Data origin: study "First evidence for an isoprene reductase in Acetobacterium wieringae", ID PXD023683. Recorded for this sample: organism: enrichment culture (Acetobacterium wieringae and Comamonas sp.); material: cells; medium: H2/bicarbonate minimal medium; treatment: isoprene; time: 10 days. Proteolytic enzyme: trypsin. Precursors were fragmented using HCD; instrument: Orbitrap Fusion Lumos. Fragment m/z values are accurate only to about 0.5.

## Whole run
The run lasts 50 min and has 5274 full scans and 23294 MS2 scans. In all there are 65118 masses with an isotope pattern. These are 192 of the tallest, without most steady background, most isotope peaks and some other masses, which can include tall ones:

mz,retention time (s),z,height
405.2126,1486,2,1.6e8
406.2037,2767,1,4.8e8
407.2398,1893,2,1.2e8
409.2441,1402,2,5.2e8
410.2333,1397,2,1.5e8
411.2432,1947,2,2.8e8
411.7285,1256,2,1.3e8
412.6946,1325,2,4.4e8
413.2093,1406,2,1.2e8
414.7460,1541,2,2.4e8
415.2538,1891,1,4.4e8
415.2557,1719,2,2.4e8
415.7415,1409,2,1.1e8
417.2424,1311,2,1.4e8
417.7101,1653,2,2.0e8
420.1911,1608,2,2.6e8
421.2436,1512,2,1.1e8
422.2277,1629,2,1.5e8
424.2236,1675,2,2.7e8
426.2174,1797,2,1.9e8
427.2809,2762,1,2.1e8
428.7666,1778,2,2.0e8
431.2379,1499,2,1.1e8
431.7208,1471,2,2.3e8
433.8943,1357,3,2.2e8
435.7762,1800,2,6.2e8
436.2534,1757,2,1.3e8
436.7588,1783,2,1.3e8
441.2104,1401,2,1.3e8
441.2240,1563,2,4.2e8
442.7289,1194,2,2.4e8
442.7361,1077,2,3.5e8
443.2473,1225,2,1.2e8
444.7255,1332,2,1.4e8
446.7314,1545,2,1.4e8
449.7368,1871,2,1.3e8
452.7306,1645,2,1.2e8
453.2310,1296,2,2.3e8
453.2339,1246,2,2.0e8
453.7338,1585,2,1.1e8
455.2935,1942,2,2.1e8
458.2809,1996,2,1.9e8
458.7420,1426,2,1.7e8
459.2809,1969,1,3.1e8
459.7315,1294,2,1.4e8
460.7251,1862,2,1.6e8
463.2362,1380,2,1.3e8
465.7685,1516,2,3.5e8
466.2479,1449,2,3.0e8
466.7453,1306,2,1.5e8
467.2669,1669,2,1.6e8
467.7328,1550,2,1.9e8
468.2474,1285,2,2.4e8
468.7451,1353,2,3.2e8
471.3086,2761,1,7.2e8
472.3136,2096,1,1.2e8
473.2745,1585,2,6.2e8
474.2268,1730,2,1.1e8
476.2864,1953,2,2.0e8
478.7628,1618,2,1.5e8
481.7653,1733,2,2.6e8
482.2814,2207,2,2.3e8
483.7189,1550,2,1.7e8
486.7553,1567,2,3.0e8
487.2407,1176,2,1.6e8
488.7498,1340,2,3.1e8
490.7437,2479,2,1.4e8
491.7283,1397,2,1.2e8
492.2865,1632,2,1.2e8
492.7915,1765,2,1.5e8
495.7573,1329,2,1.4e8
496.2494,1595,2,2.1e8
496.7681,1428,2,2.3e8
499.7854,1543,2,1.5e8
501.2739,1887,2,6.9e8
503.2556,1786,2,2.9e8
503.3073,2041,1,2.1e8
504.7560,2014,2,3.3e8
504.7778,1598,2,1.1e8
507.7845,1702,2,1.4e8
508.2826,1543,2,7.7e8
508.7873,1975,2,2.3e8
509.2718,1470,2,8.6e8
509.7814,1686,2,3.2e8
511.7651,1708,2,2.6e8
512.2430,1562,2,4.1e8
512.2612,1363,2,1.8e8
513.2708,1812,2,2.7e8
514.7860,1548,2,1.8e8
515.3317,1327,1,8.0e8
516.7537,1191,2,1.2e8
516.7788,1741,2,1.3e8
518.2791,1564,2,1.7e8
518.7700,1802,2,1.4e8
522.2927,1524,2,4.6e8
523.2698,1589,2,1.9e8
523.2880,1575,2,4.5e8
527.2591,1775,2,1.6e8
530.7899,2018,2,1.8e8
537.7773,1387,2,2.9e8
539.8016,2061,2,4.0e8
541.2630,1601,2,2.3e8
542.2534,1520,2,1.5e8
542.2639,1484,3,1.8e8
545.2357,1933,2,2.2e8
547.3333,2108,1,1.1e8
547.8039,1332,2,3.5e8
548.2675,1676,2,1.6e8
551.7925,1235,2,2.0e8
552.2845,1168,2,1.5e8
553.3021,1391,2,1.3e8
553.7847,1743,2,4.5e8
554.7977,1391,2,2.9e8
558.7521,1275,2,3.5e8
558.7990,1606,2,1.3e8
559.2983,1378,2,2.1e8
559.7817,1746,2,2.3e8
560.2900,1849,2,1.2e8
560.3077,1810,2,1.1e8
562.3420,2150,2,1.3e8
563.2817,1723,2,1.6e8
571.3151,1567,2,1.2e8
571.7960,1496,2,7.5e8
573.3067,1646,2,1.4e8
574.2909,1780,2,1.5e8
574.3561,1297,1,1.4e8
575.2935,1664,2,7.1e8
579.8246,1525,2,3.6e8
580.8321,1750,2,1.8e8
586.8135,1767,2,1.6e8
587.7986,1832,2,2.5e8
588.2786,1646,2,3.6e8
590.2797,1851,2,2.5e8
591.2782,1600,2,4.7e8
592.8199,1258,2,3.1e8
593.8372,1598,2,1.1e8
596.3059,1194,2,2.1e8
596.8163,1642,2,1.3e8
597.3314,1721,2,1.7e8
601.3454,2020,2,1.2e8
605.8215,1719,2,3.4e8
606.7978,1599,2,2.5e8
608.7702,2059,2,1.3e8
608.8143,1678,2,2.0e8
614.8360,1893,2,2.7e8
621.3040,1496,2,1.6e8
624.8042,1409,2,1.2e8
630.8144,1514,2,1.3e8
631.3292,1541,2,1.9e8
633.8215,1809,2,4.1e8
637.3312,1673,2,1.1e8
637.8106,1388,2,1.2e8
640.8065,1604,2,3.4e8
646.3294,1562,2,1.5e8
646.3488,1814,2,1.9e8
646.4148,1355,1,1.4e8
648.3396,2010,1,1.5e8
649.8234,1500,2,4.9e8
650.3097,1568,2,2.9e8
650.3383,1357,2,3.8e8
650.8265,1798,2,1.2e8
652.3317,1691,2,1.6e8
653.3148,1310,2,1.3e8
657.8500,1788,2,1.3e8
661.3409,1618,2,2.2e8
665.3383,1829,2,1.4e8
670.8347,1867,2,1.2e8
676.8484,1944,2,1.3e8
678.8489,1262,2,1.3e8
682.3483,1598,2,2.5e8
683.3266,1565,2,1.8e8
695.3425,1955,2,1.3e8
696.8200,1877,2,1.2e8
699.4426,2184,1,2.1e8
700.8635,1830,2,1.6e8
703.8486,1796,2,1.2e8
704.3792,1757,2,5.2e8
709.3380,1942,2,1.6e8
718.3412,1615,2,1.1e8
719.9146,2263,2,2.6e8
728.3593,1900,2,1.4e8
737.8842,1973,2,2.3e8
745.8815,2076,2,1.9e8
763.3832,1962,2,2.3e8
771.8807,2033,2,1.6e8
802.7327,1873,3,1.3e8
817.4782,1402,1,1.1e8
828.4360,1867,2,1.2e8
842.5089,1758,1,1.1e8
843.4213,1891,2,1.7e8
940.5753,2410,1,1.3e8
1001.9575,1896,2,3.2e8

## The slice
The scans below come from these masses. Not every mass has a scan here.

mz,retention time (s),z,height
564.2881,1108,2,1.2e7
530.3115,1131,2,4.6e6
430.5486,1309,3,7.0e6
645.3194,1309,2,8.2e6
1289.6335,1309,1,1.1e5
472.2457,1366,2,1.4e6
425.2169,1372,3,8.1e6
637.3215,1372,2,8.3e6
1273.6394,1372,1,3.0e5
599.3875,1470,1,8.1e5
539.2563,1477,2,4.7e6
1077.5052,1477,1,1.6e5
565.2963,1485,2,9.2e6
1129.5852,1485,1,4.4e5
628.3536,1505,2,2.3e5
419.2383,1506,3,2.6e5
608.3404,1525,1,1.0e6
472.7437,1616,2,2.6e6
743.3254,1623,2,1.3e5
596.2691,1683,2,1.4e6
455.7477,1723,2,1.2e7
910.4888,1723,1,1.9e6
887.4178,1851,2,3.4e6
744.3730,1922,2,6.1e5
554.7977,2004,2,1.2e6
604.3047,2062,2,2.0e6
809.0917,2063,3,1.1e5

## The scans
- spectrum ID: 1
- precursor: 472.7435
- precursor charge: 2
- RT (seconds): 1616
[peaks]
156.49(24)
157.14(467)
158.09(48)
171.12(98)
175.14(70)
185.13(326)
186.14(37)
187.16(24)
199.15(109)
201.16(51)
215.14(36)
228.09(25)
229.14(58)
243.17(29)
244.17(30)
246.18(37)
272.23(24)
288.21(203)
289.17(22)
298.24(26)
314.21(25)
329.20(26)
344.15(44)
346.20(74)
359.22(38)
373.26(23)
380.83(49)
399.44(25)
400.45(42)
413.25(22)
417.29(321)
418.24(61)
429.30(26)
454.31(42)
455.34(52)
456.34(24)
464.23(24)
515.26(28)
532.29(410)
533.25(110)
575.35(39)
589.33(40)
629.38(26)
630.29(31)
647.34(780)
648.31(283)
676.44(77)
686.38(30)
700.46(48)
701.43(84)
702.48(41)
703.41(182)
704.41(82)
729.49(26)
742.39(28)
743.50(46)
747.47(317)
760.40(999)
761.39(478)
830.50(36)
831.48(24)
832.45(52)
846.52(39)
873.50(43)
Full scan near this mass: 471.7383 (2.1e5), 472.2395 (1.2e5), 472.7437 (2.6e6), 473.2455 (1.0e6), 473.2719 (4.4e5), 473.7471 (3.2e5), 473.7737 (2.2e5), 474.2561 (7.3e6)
Fragment matches: 760.40: y(7), 647.34: y(6), 761.39: y(7) isotope, 157.14: a(2), 532.29: y(5), 185.13: b(2), 417.29: y(4), 648.31: y(6) isotope, 533.25: y(5) isotope, 346.20: y(3), 175.14: y(1), 418.24: y(4) isotope, 873.50: y(8), 630.29: y(6)-17, 515.26: y(5)-17, 298.24: b(3), 629.38: y(6)-18, 329.20: y(3)-17, 272.23: y(2)-17, 289.17: y(2), 413.25: b(4)
Rank 1: ALLDDAGNR, 99%

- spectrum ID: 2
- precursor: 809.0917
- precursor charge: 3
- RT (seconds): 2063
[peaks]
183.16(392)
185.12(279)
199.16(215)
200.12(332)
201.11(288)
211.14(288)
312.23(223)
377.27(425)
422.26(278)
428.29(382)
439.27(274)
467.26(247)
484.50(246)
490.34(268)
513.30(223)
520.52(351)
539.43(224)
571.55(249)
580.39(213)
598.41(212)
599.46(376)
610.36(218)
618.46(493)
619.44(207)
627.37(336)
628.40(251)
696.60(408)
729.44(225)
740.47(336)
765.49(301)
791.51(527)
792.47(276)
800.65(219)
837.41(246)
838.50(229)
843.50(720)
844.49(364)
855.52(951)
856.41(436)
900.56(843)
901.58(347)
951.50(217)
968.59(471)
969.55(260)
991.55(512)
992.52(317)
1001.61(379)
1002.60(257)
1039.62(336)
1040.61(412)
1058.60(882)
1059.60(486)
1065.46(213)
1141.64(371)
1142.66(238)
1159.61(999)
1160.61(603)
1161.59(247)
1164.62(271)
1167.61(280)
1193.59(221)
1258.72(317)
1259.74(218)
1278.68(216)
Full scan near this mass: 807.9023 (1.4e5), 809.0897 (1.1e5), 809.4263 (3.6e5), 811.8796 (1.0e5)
Fragment matches: 1159.61: y(12), 855.52: b(8), 1058.60: y(11), 900.56: y(9), 843.50: y(8), 1160.61: y(12) isotope, 618.46: y(6), 1059.60: y(11) isotope, 968.59: b(9) or b(20)^2, 856.41: b(8) isotope, 377.27: y(3), 1001.61: y(10), 844.49: y(8) isotope, 901.58: y(9) isotope, 740.47: b(7), 1039.62: b(10), 627.37: b(6), 1258.72: y(13), 1167.61: b(11), 185.12: b(2), 422.26: y(8)^2, 490.34: y(4), 1002.60: y(10) isotope, 571.55: y(12)-18^2, 837.41: b(8)-18, 729.44: y(15)^2 or y(7)-17, 513.30: b(5), 610.36: b(6)-17, 1259.74: y(13) isotope, 951.50: b(9)-17, 580.39: y(12)^2, 619.44: y(6) isotope
Rank 1: IAAEQNIDLAQVTGTGPQGAITEK, 99%

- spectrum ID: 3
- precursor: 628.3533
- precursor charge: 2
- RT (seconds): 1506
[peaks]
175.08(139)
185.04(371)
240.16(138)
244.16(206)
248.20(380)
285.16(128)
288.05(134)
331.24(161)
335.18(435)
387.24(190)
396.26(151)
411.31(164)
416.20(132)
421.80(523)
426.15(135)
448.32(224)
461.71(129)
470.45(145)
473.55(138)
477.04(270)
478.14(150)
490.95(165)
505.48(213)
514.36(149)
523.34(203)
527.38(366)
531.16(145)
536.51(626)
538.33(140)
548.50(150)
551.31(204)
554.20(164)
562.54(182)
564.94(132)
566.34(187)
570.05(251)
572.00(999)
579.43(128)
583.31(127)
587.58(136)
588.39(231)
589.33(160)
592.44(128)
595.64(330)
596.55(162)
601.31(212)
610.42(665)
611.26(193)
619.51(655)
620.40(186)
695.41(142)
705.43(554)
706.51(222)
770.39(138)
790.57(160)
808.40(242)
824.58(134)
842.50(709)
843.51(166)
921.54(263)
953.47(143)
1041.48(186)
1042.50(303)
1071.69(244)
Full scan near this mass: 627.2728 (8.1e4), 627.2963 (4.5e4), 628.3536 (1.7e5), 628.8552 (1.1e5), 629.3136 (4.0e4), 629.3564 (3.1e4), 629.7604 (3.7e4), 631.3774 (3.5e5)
Fragment matches: 572.00: y(11)^2, 842.50: y(8), 619.51: precursor-18^2, 536.51: y(10)^2, 705.43: y(7), 421.80: y(8)^2, 335.18: y(3), 248.20: y(2), 185.04: b(2), 921.54: b(9), 1071.69: y(10), 808.40: b(8), 448.32: y(4), 706.51: y(7) isotope, 551.31: b(5), 523.34: a(5), 843.51: y(8) isotope, 396.26: b(4)-18, 953.47: y(9)-17, 695.41: b(7)
Rank 1: IATQHGSIISTK, 99%

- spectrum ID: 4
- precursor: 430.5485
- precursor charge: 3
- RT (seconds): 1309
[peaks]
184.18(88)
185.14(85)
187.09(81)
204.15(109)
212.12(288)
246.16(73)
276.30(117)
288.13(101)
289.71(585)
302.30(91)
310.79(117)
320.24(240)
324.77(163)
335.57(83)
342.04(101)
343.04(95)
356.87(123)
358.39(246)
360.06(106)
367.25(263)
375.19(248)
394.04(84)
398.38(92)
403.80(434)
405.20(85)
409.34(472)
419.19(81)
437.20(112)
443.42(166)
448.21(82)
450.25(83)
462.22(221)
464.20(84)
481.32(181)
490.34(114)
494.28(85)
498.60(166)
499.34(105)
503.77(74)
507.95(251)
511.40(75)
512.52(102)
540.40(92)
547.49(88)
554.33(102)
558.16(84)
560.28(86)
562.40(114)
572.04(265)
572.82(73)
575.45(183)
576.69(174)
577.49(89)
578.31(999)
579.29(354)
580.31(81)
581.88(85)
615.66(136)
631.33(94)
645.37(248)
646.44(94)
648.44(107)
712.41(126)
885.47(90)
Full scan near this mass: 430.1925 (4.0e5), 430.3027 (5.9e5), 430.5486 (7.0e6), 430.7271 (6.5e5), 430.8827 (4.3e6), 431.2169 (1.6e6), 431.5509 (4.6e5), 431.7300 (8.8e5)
Fragment matches: 578.31: y(5), 289.71: y(5)^2, 579.29: y(5) isotope, 572.04: y(10)^2, 367.25: y(3), 507.95: y(9)^2, 358.39: y(6)^2, 462.22: b(4), 481.32: y(4), 443.42: y(8)^2, 712.41: b(6), 356.87: b(6)^2, 204.15: y(2), 288.13: b(5)^2, 885.47: y(8), 405.20: b(3)
Rank 1: M[Oxidation]KEGIHPNYGK, 99%

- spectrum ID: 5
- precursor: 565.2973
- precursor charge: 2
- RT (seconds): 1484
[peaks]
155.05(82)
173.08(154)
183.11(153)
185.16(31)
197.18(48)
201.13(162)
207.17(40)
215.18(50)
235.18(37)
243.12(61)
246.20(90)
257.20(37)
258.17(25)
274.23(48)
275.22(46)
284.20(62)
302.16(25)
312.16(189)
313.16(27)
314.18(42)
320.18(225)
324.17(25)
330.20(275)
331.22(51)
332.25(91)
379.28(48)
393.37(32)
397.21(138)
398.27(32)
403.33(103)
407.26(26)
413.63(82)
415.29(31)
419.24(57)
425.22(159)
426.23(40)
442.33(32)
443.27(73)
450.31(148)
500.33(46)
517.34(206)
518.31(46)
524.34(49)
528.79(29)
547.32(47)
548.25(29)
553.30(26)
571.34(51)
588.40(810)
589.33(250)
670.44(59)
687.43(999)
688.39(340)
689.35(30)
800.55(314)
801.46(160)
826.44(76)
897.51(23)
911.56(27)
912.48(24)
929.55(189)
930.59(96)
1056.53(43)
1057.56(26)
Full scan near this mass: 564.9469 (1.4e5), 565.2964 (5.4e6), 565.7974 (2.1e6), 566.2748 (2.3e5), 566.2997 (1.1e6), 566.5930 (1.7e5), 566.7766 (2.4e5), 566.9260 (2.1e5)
Fragment matches: 687.43: y(7), 588.40: y(6), 688.39: y(7) isotope, 800.55: y(8), 330.20: b(3), 589.33: y(6) isotope, 517.34: y(5), 929.55: y(9), 312.16: b(3)-18, 201.13: b(2), 801.46: y(8) isotope, 425.22: b(4)-18, 173.08: a(2), 183.11: b(2)-18, 403.33: y(4), 930.59: y(9) isotope, 332.25: y(3), 443.27: b(4), 670.44: y(7)-17, 571.34: y(6)-17, 524.34: b(5)-18, 518.31: y(5) isotope, 275.22: y(2), 500.33: y(5)-17, 314.18: y(3)-18, 257.20: y(2)-18, 415.29: a(4), 911.56: y(9)-18, 302.16: a(3)
Rank 1: EAEIVANAGQK, 99%

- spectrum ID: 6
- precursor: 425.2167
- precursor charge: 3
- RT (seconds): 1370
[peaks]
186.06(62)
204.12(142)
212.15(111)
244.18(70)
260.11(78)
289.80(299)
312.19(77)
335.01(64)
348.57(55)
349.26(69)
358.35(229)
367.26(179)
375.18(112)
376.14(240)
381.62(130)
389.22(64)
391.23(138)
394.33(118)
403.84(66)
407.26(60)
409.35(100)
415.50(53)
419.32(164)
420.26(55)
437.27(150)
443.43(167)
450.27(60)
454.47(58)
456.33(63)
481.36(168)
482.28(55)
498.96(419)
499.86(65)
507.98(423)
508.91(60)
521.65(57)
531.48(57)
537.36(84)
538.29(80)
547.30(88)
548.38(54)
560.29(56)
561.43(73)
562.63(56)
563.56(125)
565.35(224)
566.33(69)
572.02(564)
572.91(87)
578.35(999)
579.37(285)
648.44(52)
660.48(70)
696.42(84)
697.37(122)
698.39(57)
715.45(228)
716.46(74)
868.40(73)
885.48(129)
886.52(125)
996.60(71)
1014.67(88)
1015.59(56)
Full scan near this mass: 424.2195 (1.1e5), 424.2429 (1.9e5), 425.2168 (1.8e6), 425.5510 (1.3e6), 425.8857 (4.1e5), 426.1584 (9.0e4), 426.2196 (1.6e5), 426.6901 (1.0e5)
Against scan 4, the neutral mass is about 16.00 Da lighter. Recurring here: that scan's y(4), y(5), y(5)^2, y(6)^2, y(8), y(8)^2, y(9)^2 and y(10)^2. Shifted by that mass: scan 4's b(3) to 389.22, b(6) to 696.42.
Fragment matches: 578.35: y(5), 572.02: y(10)^2, 507.98: y(9)^2, 498.96: y(9)-18^2, 289.80: y(5)^2, 579.37: y(5) isotope, 358.35: y(6)^2, 715.45: y(6), 367.26: y(3), 481.36: y(4), 443.43: y(8)^2, 419.32: precursor-18^3, 204.12: y(2), 381.62: y(10)^3, 885.48: y(8), 1014.67: y(9), 696.42: b(6), 260.11: b(2), 716.46: y(6) isotope, 389.22: b(3), 454.47: b(8)^2, 1015.59: y(9) isotope, 482.28: y(4) isotope
Rank 1: MKEGIHPNYGK, 99%

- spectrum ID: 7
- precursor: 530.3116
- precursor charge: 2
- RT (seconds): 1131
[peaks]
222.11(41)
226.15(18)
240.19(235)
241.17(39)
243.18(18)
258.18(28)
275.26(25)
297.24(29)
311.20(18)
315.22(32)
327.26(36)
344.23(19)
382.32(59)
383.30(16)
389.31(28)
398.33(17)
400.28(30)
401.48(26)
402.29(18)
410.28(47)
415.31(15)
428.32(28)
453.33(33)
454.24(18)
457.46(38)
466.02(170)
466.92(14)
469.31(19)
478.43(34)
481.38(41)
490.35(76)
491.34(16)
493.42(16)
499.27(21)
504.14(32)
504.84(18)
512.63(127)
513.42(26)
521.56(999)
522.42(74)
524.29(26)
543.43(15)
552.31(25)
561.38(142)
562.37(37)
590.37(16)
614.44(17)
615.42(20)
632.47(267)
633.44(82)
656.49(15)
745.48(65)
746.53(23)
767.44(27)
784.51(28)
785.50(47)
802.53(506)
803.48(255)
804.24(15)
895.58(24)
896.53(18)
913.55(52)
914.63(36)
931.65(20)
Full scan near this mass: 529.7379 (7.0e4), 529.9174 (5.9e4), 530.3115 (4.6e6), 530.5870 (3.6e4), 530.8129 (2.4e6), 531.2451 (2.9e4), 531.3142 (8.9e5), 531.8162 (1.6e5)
Fragment matches: 521.56: precursor-18^2, 802.53: y(8), 632.47: y(6), 803.48: y(8) isotope, 240.19: b(2)-18, 466.02: y(9)^2, 561.38: y(5), 633.44: y(6) isotope, 490.35: y(4), 745.48: y(7), 410.28: b(4)-18, 481.38: b(5)-18, 562.37: y(5) isotope, 315.22: b(3), 400.28: a(4), 297.24: b(3)-18, 784.51: y(8)-18, 389.31: y(3), 258.18: b(2), 428.32: b(4), 767.44: b(8)-18, 552.31: b(6)-18, 275.26: y(2), 895.58: b(9)-18, 746.53: y(7) isotope, 499.27: b(5), 491.34: y(4) isotope
Rank 1: EKGLAATNKK, 99%

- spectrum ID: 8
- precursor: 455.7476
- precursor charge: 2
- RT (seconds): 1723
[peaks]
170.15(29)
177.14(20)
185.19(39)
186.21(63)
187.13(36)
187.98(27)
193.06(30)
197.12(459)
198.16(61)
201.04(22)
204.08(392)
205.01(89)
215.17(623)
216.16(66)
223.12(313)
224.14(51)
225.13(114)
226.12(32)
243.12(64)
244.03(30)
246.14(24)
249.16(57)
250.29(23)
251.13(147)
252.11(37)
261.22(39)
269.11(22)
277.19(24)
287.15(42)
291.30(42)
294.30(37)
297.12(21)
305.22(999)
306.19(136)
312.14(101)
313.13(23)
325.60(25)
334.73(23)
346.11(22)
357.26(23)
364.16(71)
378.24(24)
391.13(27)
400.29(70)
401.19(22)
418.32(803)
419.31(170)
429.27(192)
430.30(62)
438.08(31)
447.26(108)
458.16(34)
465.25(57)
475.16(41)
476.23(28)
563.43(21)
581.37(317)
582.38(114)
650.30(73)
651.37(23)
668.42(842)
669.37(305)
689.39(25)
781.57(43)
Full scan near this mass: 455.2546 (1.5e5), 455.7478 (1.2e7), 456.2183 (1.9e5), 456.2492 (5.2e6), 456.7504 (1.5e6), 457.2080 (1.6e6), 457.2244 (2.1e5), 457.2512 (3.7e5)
Fragment matches: 305.22: y(3), 668.42: y(6), 418.32: y(4), 215.17: a(2), 204.08: y(2), 581.37: y(5), 669.37: y(6) isotope, 419.31: y(4) isotope, 225.13: b(2)-18, 582.38: y(5) isotope, 312.14: b(3)-18, 400.29: y(4)-18, 243.12: b(2), 186.21: y(2)-18, 781.57: y(7), 475.16: b(4)-18, 689.39: b(6)-18, 563.43: y(5)-18
Rank 1: ELSYITGK, 99%

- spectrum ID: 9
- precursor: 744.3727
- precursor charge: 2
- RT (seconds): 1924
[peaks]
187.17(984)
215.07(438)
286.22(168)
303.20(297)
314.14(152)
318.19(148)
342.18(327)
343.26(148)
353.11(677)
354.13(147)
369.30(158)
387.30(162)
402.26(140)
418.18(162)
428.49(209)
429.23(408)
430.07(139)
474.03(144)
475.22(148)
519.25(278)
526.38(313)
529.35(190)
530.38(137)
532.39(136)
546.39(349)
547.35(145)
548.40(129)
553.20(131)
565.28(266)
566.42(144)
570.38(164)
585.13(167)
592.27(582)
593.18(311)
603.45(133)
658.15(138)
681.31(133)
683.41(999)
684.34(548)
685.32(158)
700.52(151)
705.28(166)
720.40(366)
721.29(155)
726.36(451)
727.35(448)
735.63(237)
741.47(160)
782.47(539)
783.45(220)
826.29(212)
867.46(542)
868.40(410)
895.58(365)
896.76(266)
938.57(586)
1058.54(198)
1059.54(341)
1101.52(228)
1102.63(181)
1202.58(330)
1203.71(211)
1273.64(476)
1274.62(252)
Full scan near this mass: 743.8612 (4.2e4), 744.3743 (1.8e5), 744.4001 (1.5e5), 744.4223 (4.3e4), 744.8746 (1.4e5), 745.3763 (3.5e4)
Fragment matches: 187.17: a(2), 938.57: y(9), 867.46: y(8), 1273.64: y(12), 215.07: b(2), 720.40: y(7), 1202.58: y(11), 303.20: y(3), 519.25: y(5), 1274.62: y(12) isotope, 735.63: precursor-18^2, 1101.52: y(10), 1203.71: y(11) isotope, 1102.63: y(10) isotope, 286.22: b(3), 418.18: y(4), 387.30: b(4), 369.30: b(4)-18, 721.29: y(7) isotope, 532.39: b(5)-18
Rank 1: TIATYAFSNTN[Deamidated]GVK, 98%

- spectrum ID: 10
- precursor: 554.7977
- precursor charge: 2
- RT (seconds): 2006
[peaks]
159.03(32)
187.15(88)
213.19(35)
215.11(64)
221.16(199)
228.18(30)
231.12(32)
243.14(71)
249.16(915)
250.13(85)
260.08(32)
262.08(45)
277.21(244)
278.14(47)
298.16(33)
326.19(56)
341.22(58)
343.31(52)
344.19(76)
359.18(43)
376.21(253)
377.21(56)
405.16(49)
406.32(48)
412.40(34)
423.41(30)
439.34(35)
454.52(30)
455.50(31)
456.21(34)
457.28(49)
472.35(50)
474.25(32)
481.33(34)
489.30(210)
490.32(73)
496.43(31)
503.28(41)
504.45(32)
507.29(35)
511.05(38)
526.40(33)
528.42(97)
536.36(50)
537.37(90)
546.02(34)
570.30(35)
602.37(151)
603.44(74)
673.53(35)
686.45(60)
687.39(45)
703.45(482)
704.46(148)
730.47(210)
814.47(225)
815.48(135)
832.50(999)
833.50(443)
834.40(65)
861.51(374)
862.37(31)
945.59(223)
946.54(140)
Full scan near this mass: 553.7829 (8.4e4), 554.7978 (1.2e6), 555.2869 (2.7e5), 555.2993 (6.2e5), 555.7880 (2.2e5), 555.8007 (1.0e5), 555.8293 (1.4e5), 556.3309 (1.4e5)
Fragment matches: 832.50: y(7), 249.16: a(2), 703.45: y(6), 833.50: y(7) isotope, 376.21: y(3), 277.21: b(2), 814.47: y(7)-18, 945.59: y(8), 489.30: y(4), 602.37: y(5), 704.46: y(6) isotope, 946.54: y(8) isotope, 603.44: y(5) isotope, 490.32: y(4) isotope, 686.45: y(6)-17, 377.21: y(3) isotope, 472.35: y(4)-17, 359.18: y(3)-17, 507.29: b(4)
Rank 1: YLETLLNDK, 99%

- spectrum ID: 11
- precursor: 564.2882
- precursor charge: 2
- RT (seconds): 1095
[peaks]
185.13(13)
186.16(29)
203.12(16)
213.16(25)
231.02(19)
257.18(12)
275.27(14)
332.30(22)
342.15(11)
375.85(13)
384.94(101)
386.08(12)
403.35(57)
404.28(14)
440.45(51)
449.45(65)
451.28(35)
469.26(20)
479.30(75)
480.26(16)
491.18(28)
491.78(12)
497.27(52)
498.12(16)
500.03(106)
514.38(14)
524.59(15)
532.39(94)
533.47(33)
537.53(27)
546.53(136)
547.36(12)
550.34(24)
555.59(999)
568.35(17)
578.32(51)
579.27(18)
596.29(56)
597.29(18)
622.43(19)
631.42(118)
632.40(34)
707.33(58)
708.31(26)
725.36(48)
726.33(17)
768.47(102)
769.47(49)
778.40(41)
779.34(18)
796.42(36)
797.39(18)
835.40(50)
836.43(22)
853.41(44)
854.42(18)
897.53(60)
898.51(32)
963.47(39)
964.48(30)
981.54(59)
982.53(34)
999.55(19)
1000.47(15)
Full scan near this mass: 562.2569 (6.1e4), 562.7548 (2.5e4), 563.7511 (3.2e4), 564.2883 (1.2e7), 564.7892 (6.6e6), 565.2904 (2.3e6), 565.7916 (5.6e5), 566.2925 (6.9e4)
Fragment matches: 555.59: precursor-18^2, 631.42: y(6), 500.03: y(9)^2, 768.47: y(7), 384.94: y(7)^2, 532.39: y(5), 479.30: b(4)-18, 449.45: y(8)^2, 897.53: y(8), 707.33: b(6)-18, 403.35: y(4), 596.29: b(5), 497.27: b(4), 578.32: b(5)-18, 835.40: b(8)-18, 769.47: y(7) isotope, 725.36: b(6), 853.41: b(8), 778.40: b(7)-18, 963.47: b(9)-18, 796.42: b(7), 632.40: y(6) isotope, 533.47: y(5) isotope, 898.51: y(8) isotope, 708.31: b(6)-18 isotope, 213.16: b(2)-18, 332.30: y(3), 836.43: b(8)-18 isotope, 597.29: b(5) isotope, 854.42: b(8) isotope, 779.34: b(7)-18 isotope, 797.39: b(7) isotope, 579.27: b(5)-18 isotope, 726.33: b(6) isotope, 480.26: b(4)-18 isotope, 498.12: b(4) isotope, 275.27: y(2), 404.28: y(4) isotope
Rank 1: ETEHVEAGKK, 99%

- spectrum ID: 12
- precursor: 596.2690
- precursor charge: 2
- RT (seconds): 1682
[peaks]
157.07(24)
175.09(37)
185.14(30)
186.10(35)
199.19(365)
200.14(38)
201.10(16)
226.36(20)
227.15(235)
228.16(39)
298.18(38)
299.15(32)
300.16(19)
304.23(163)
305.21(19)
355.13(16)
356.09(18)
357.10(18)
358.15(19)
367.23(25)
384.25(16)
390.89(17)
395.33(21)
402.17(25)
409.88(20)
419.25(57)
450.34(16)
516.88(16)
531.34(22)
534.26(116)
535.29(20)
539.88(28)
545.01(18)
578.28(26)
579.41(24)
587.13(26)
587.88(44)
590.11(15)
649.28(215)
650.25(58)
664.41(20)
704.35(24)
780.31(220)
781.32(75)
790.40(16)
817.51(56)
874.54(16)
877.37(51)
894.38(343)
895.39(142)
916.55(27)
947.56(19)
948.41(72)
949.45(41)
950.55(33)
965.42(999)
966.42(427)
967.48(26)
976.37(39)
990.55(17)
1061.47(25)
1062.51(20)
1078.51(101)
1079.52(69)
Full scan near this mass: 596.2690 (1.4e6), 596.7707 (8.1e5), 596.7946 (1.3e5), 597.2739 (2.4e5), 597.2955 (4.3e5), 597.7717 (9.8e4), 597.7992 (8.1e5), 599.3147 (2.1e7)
Fragment matches: 965.42: y(8), 966.42: y(8) isotope, 199.19: a(2), 894.38: y(7), 227.15: b(2), 780.31: y(6), 649.28: y(5), 304.23: y(2), 895.39: y(7) isotope, 534.26: y(4), 1078.51: y(9), 781.32: y(6) isotope, 948.41: y(8)-17, 1079.52: y(9) isotope, 650.25: y(5) isotope, 419.25: y(3), 877.37: y(7)-17, 949.45: y(8)-17 isotope, 298.18: b(3), 175.09: y(1), 539.88: y(9)^2, 1061.47: y(9)-17, 402.17: y(3)-17, 157.07: y(1)-18, 395.33: b(4)-17, 1062.51: y(9)-17 isotope, 535.29: y(4) isotope
Rank 1: LLANMDDDER, 99%

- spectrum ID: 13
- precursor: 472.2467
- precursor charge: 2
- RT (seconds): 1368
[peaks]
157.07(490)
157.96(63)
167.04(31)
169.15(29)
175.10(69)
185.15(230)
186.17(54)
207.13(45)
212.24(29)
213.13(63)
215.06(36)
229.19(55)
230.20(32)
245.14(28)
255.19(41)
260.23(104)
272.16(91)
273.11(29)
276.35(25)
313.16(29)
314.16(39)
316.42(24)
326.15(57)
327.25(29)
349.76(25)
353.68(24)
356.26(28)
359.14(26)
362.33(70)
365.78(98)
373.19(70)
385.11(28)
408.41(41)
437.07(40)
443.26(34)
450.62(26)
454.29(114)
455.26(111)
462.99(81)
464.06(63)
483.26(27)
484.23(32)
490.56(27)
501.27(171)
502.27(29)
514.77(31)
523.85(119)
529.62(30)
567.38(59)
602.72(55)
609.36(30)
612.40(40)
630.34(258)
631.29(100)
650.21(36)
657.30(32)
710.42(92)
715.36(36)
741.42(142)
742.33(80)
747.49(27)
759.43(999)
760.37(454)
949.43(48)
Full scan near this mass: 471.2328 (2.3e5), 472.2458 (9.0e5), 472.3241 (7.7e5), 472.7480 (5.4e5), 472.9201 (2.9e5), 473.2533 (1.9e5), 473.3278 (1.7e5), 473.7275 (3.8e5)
Fragment matches: 759.43: y(6), 157.07: a(2) or y(1)-18, 760.37: y(6) isotope, 630.34: y(5), 185.15: b(2), 501.27: y(4), 741.42: y(6)-18 or a(7), 631.29: y(5) isotope, 272.16: y(2), 462.99: precursor-18^2, 373.19: y(3), 175.10: y(1), 255.19: y(2)-17, 612.40: y(5)-18, 314.16: b(3), 443.26: b(4), 484.23: y(4)-17, 167.04: b(2)-18, 502.27: y(4) isotope, 356.26: y(3)-17, 483.26: y(4)-18
Rank 1: AIEEQTPR, 99%

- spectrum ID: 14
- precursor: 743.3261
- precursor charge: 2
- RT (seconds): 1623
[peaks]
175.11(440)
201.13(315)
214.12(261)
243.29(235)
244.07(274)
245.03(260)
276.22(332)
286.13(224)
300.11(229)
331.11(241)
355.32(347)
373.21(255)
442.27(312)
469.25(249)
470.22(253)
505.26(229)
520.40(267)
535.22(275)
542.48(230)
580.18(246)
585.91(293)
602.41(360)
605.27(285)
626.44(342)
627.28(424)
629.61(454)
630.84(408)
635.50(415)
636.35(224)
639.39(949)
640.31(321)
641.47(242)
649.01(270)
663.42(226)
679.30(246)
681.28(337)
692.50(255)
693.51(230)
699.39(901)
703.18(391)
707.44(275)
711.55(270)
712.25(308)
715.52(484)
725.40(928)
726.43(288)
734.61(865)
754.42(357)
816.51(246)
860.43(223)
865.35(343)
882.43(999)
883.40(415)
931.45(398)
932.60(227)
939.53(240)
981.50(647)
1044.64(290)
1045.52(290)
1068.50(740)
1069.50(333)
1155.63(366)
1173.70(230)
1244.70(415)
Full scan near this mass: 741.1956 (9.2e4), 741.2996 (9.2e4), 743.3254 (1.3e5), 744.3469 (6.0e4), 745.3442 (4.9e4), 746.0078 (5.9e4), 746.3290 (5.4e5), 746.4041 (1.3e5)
Fragment matches: 882.43: y(7), 639.39: y(5), 734.61: precursor-18^2, 1068.50: y(9), 981.50: y(8), 175.11: y(1), 635.50: y(11)^2, 883.40: y(7) isotope, 1155.63: y(10), 754.42: y(6), 1069.50: y(9) isotope, 276.22: y(2), 640.31: y(5) isotope, 535.22: y(4)-17 or y(9)^2, 331.11: b(3), 505.26: b(5)
Rank 1: TDNSSVQDSFETR, 99%

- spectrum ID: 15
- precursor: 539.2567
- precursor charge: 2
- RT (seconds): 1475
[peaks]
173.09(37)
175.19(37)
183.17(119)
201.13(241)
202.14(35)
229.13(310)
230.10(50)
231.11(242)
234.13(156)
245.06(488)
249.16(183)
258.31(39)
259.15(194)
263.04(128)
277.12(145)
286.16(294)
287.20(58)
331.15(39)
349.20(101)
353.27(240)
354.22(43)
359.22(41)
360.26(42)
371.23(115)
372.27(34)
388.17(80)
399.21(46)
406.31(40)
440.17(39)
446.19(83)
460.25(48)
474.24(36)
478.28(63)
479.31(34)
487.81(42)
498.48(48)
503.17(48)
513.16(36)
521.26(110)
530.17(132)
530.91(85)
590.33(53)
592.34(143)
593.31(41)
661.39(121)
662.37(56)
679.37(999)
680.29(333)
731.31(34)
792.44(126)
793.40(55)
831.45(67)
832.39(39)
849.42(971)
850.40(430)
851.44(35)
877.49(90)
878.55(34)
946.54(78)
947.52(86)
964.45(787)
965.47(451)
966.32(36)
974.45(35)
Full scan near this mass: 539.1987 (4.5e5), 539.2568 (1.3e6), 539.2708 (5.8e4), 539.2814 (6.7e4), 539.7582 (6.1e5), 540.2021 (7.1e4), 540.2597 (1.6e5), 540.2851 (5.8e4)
Fragment matches: 679.37: y(6), 849.42: y(8), 964.45: y(9), 965.47: y(9) isotope, 850.40: y(8) isotope, 680.29: y(6) isotope, 229.13: b(2), 286.16: b(3), 201.13: a(2), 234.13: y(2), 592.34: y(5), 530.17: precursor-18^2, 792.44: y(7), 661.39: y(6)-18, 371.23: a(4), 349.20: y(3), 947.52: y(9)-17, 946.54: y(9)-18, 831.45: y(8)-18, 478.28: y(4), 793.40: y(7) isotope, 460.25: y(4)-18, 399.21: b(4), 593.31: y(5) isotope, 258.31: a(3)
Rank 1: LDGLSNEDSK, 99%

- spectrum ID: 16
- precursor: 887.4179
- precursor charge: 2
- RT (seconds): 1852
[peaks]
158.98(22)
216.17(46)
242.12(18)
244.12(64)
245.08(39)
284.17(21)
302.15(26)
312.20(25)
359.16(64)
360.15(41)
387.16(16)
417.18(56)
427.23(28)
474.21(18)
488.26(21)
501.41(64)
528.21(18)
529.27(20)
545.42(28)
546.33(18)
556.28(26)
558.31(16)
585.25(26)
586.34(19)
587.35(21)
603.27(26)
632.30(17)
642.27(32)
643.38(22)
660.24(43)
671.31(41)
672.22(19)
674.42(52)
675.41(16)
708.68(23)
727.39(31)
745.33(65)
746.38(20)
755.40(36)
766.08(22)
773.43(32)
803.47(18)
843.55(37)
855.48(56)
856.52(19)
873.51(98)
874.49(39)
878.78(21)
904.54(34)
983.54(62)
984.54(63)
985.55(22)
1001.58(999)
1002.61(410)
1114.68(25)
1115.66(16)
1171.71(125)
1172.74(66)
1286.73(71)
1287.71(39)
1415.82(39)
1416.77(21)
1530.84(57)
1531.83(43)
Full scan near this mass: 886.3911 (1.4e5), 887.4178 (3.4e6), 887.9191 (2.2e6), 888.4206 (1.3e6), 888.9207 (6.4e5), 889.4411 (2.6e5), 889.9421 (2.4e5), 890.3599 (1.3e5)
Fragment matches: 1001.58: y(8), 1002.61: y(8) isotope, 1171.71: y(10), 1286.73: y(11), 1172.74: y(10) isotope, 745.33: a(7), 244.12: b(2), 501.41: y(8)^2, 359.16: b(3), 984.54: y(8)-17, 983.54: y(8)-18, 1530.84: y(13), 674.42: y(5), 216.17: a(2), 1531.83: y(13) isotope, 660.24: b(6), 1287.71: y(11) isotope, 1415.82: y(12), 755.40: b(7)-18, 904.54: y(7), 642.27: b(6)-18, 773.43: b(7), 545.42: y(4), 585.25: b(5)-18, 603.27: b(5), 1114.68: y(9), 766.08: y(13)^2, 985.55: y(8)-17 isotope, 1416.77: y(12) isotope, 488.26: b(4), 803.47: y(6), 1115.66: y(9) isotope, 675.41: y(5) isotope
Rank 1: GWDEDGIPTEERLEK, 99%

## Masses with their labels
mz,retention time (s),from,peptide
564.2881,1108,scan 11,ETEHVEAGKK
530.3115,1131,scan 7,EKGLAATNKK
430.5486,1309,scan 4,M[Oxidation]KEGIHPNYGK
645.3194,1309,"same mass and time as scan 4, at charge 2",M[Oxidation]KEGIHPNYGK
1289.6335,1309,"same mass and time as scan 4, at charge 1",M[Oxidation]KEGIHPNYGK
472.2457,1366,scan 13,AIEEQTPR
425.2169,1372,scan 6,MKEGIHPNYGK
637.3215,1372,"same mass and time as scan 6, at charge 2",MKEGIHPNYGK
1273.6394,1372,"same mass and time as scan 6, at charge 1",MKEGIHPNYGK
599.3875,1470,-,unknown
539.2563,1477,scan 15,LDGLSNEDSK
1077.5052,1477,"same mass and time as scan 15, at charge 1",LDGLSNEDSK
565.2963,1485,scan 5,EAEIVANAGQK
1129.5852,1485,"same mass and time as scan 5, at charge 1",EAEIVANAGQK
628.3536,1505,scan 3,IATQHGSIISTK
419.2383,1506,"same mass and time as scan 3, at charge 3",IATQHGSIISTK
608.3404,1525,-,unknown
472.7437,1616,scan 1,ALLDDAGNR
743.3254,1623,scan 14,TDNSSVQDSFETR
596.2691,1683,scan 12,LLANMDDDER
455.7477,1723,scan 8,ELSYITGK
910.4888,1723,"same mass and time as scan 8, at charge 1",ELSYITGK
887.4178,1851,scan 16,GWDEDGIPTEERLEK
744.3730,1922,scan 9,TIATYAFSNTN[Deamidated]GVK
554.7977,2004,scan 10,YLETLLNDK
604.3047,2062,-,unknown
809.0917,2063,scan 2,IAAEQNIDLAQVTGTGPQGAITEK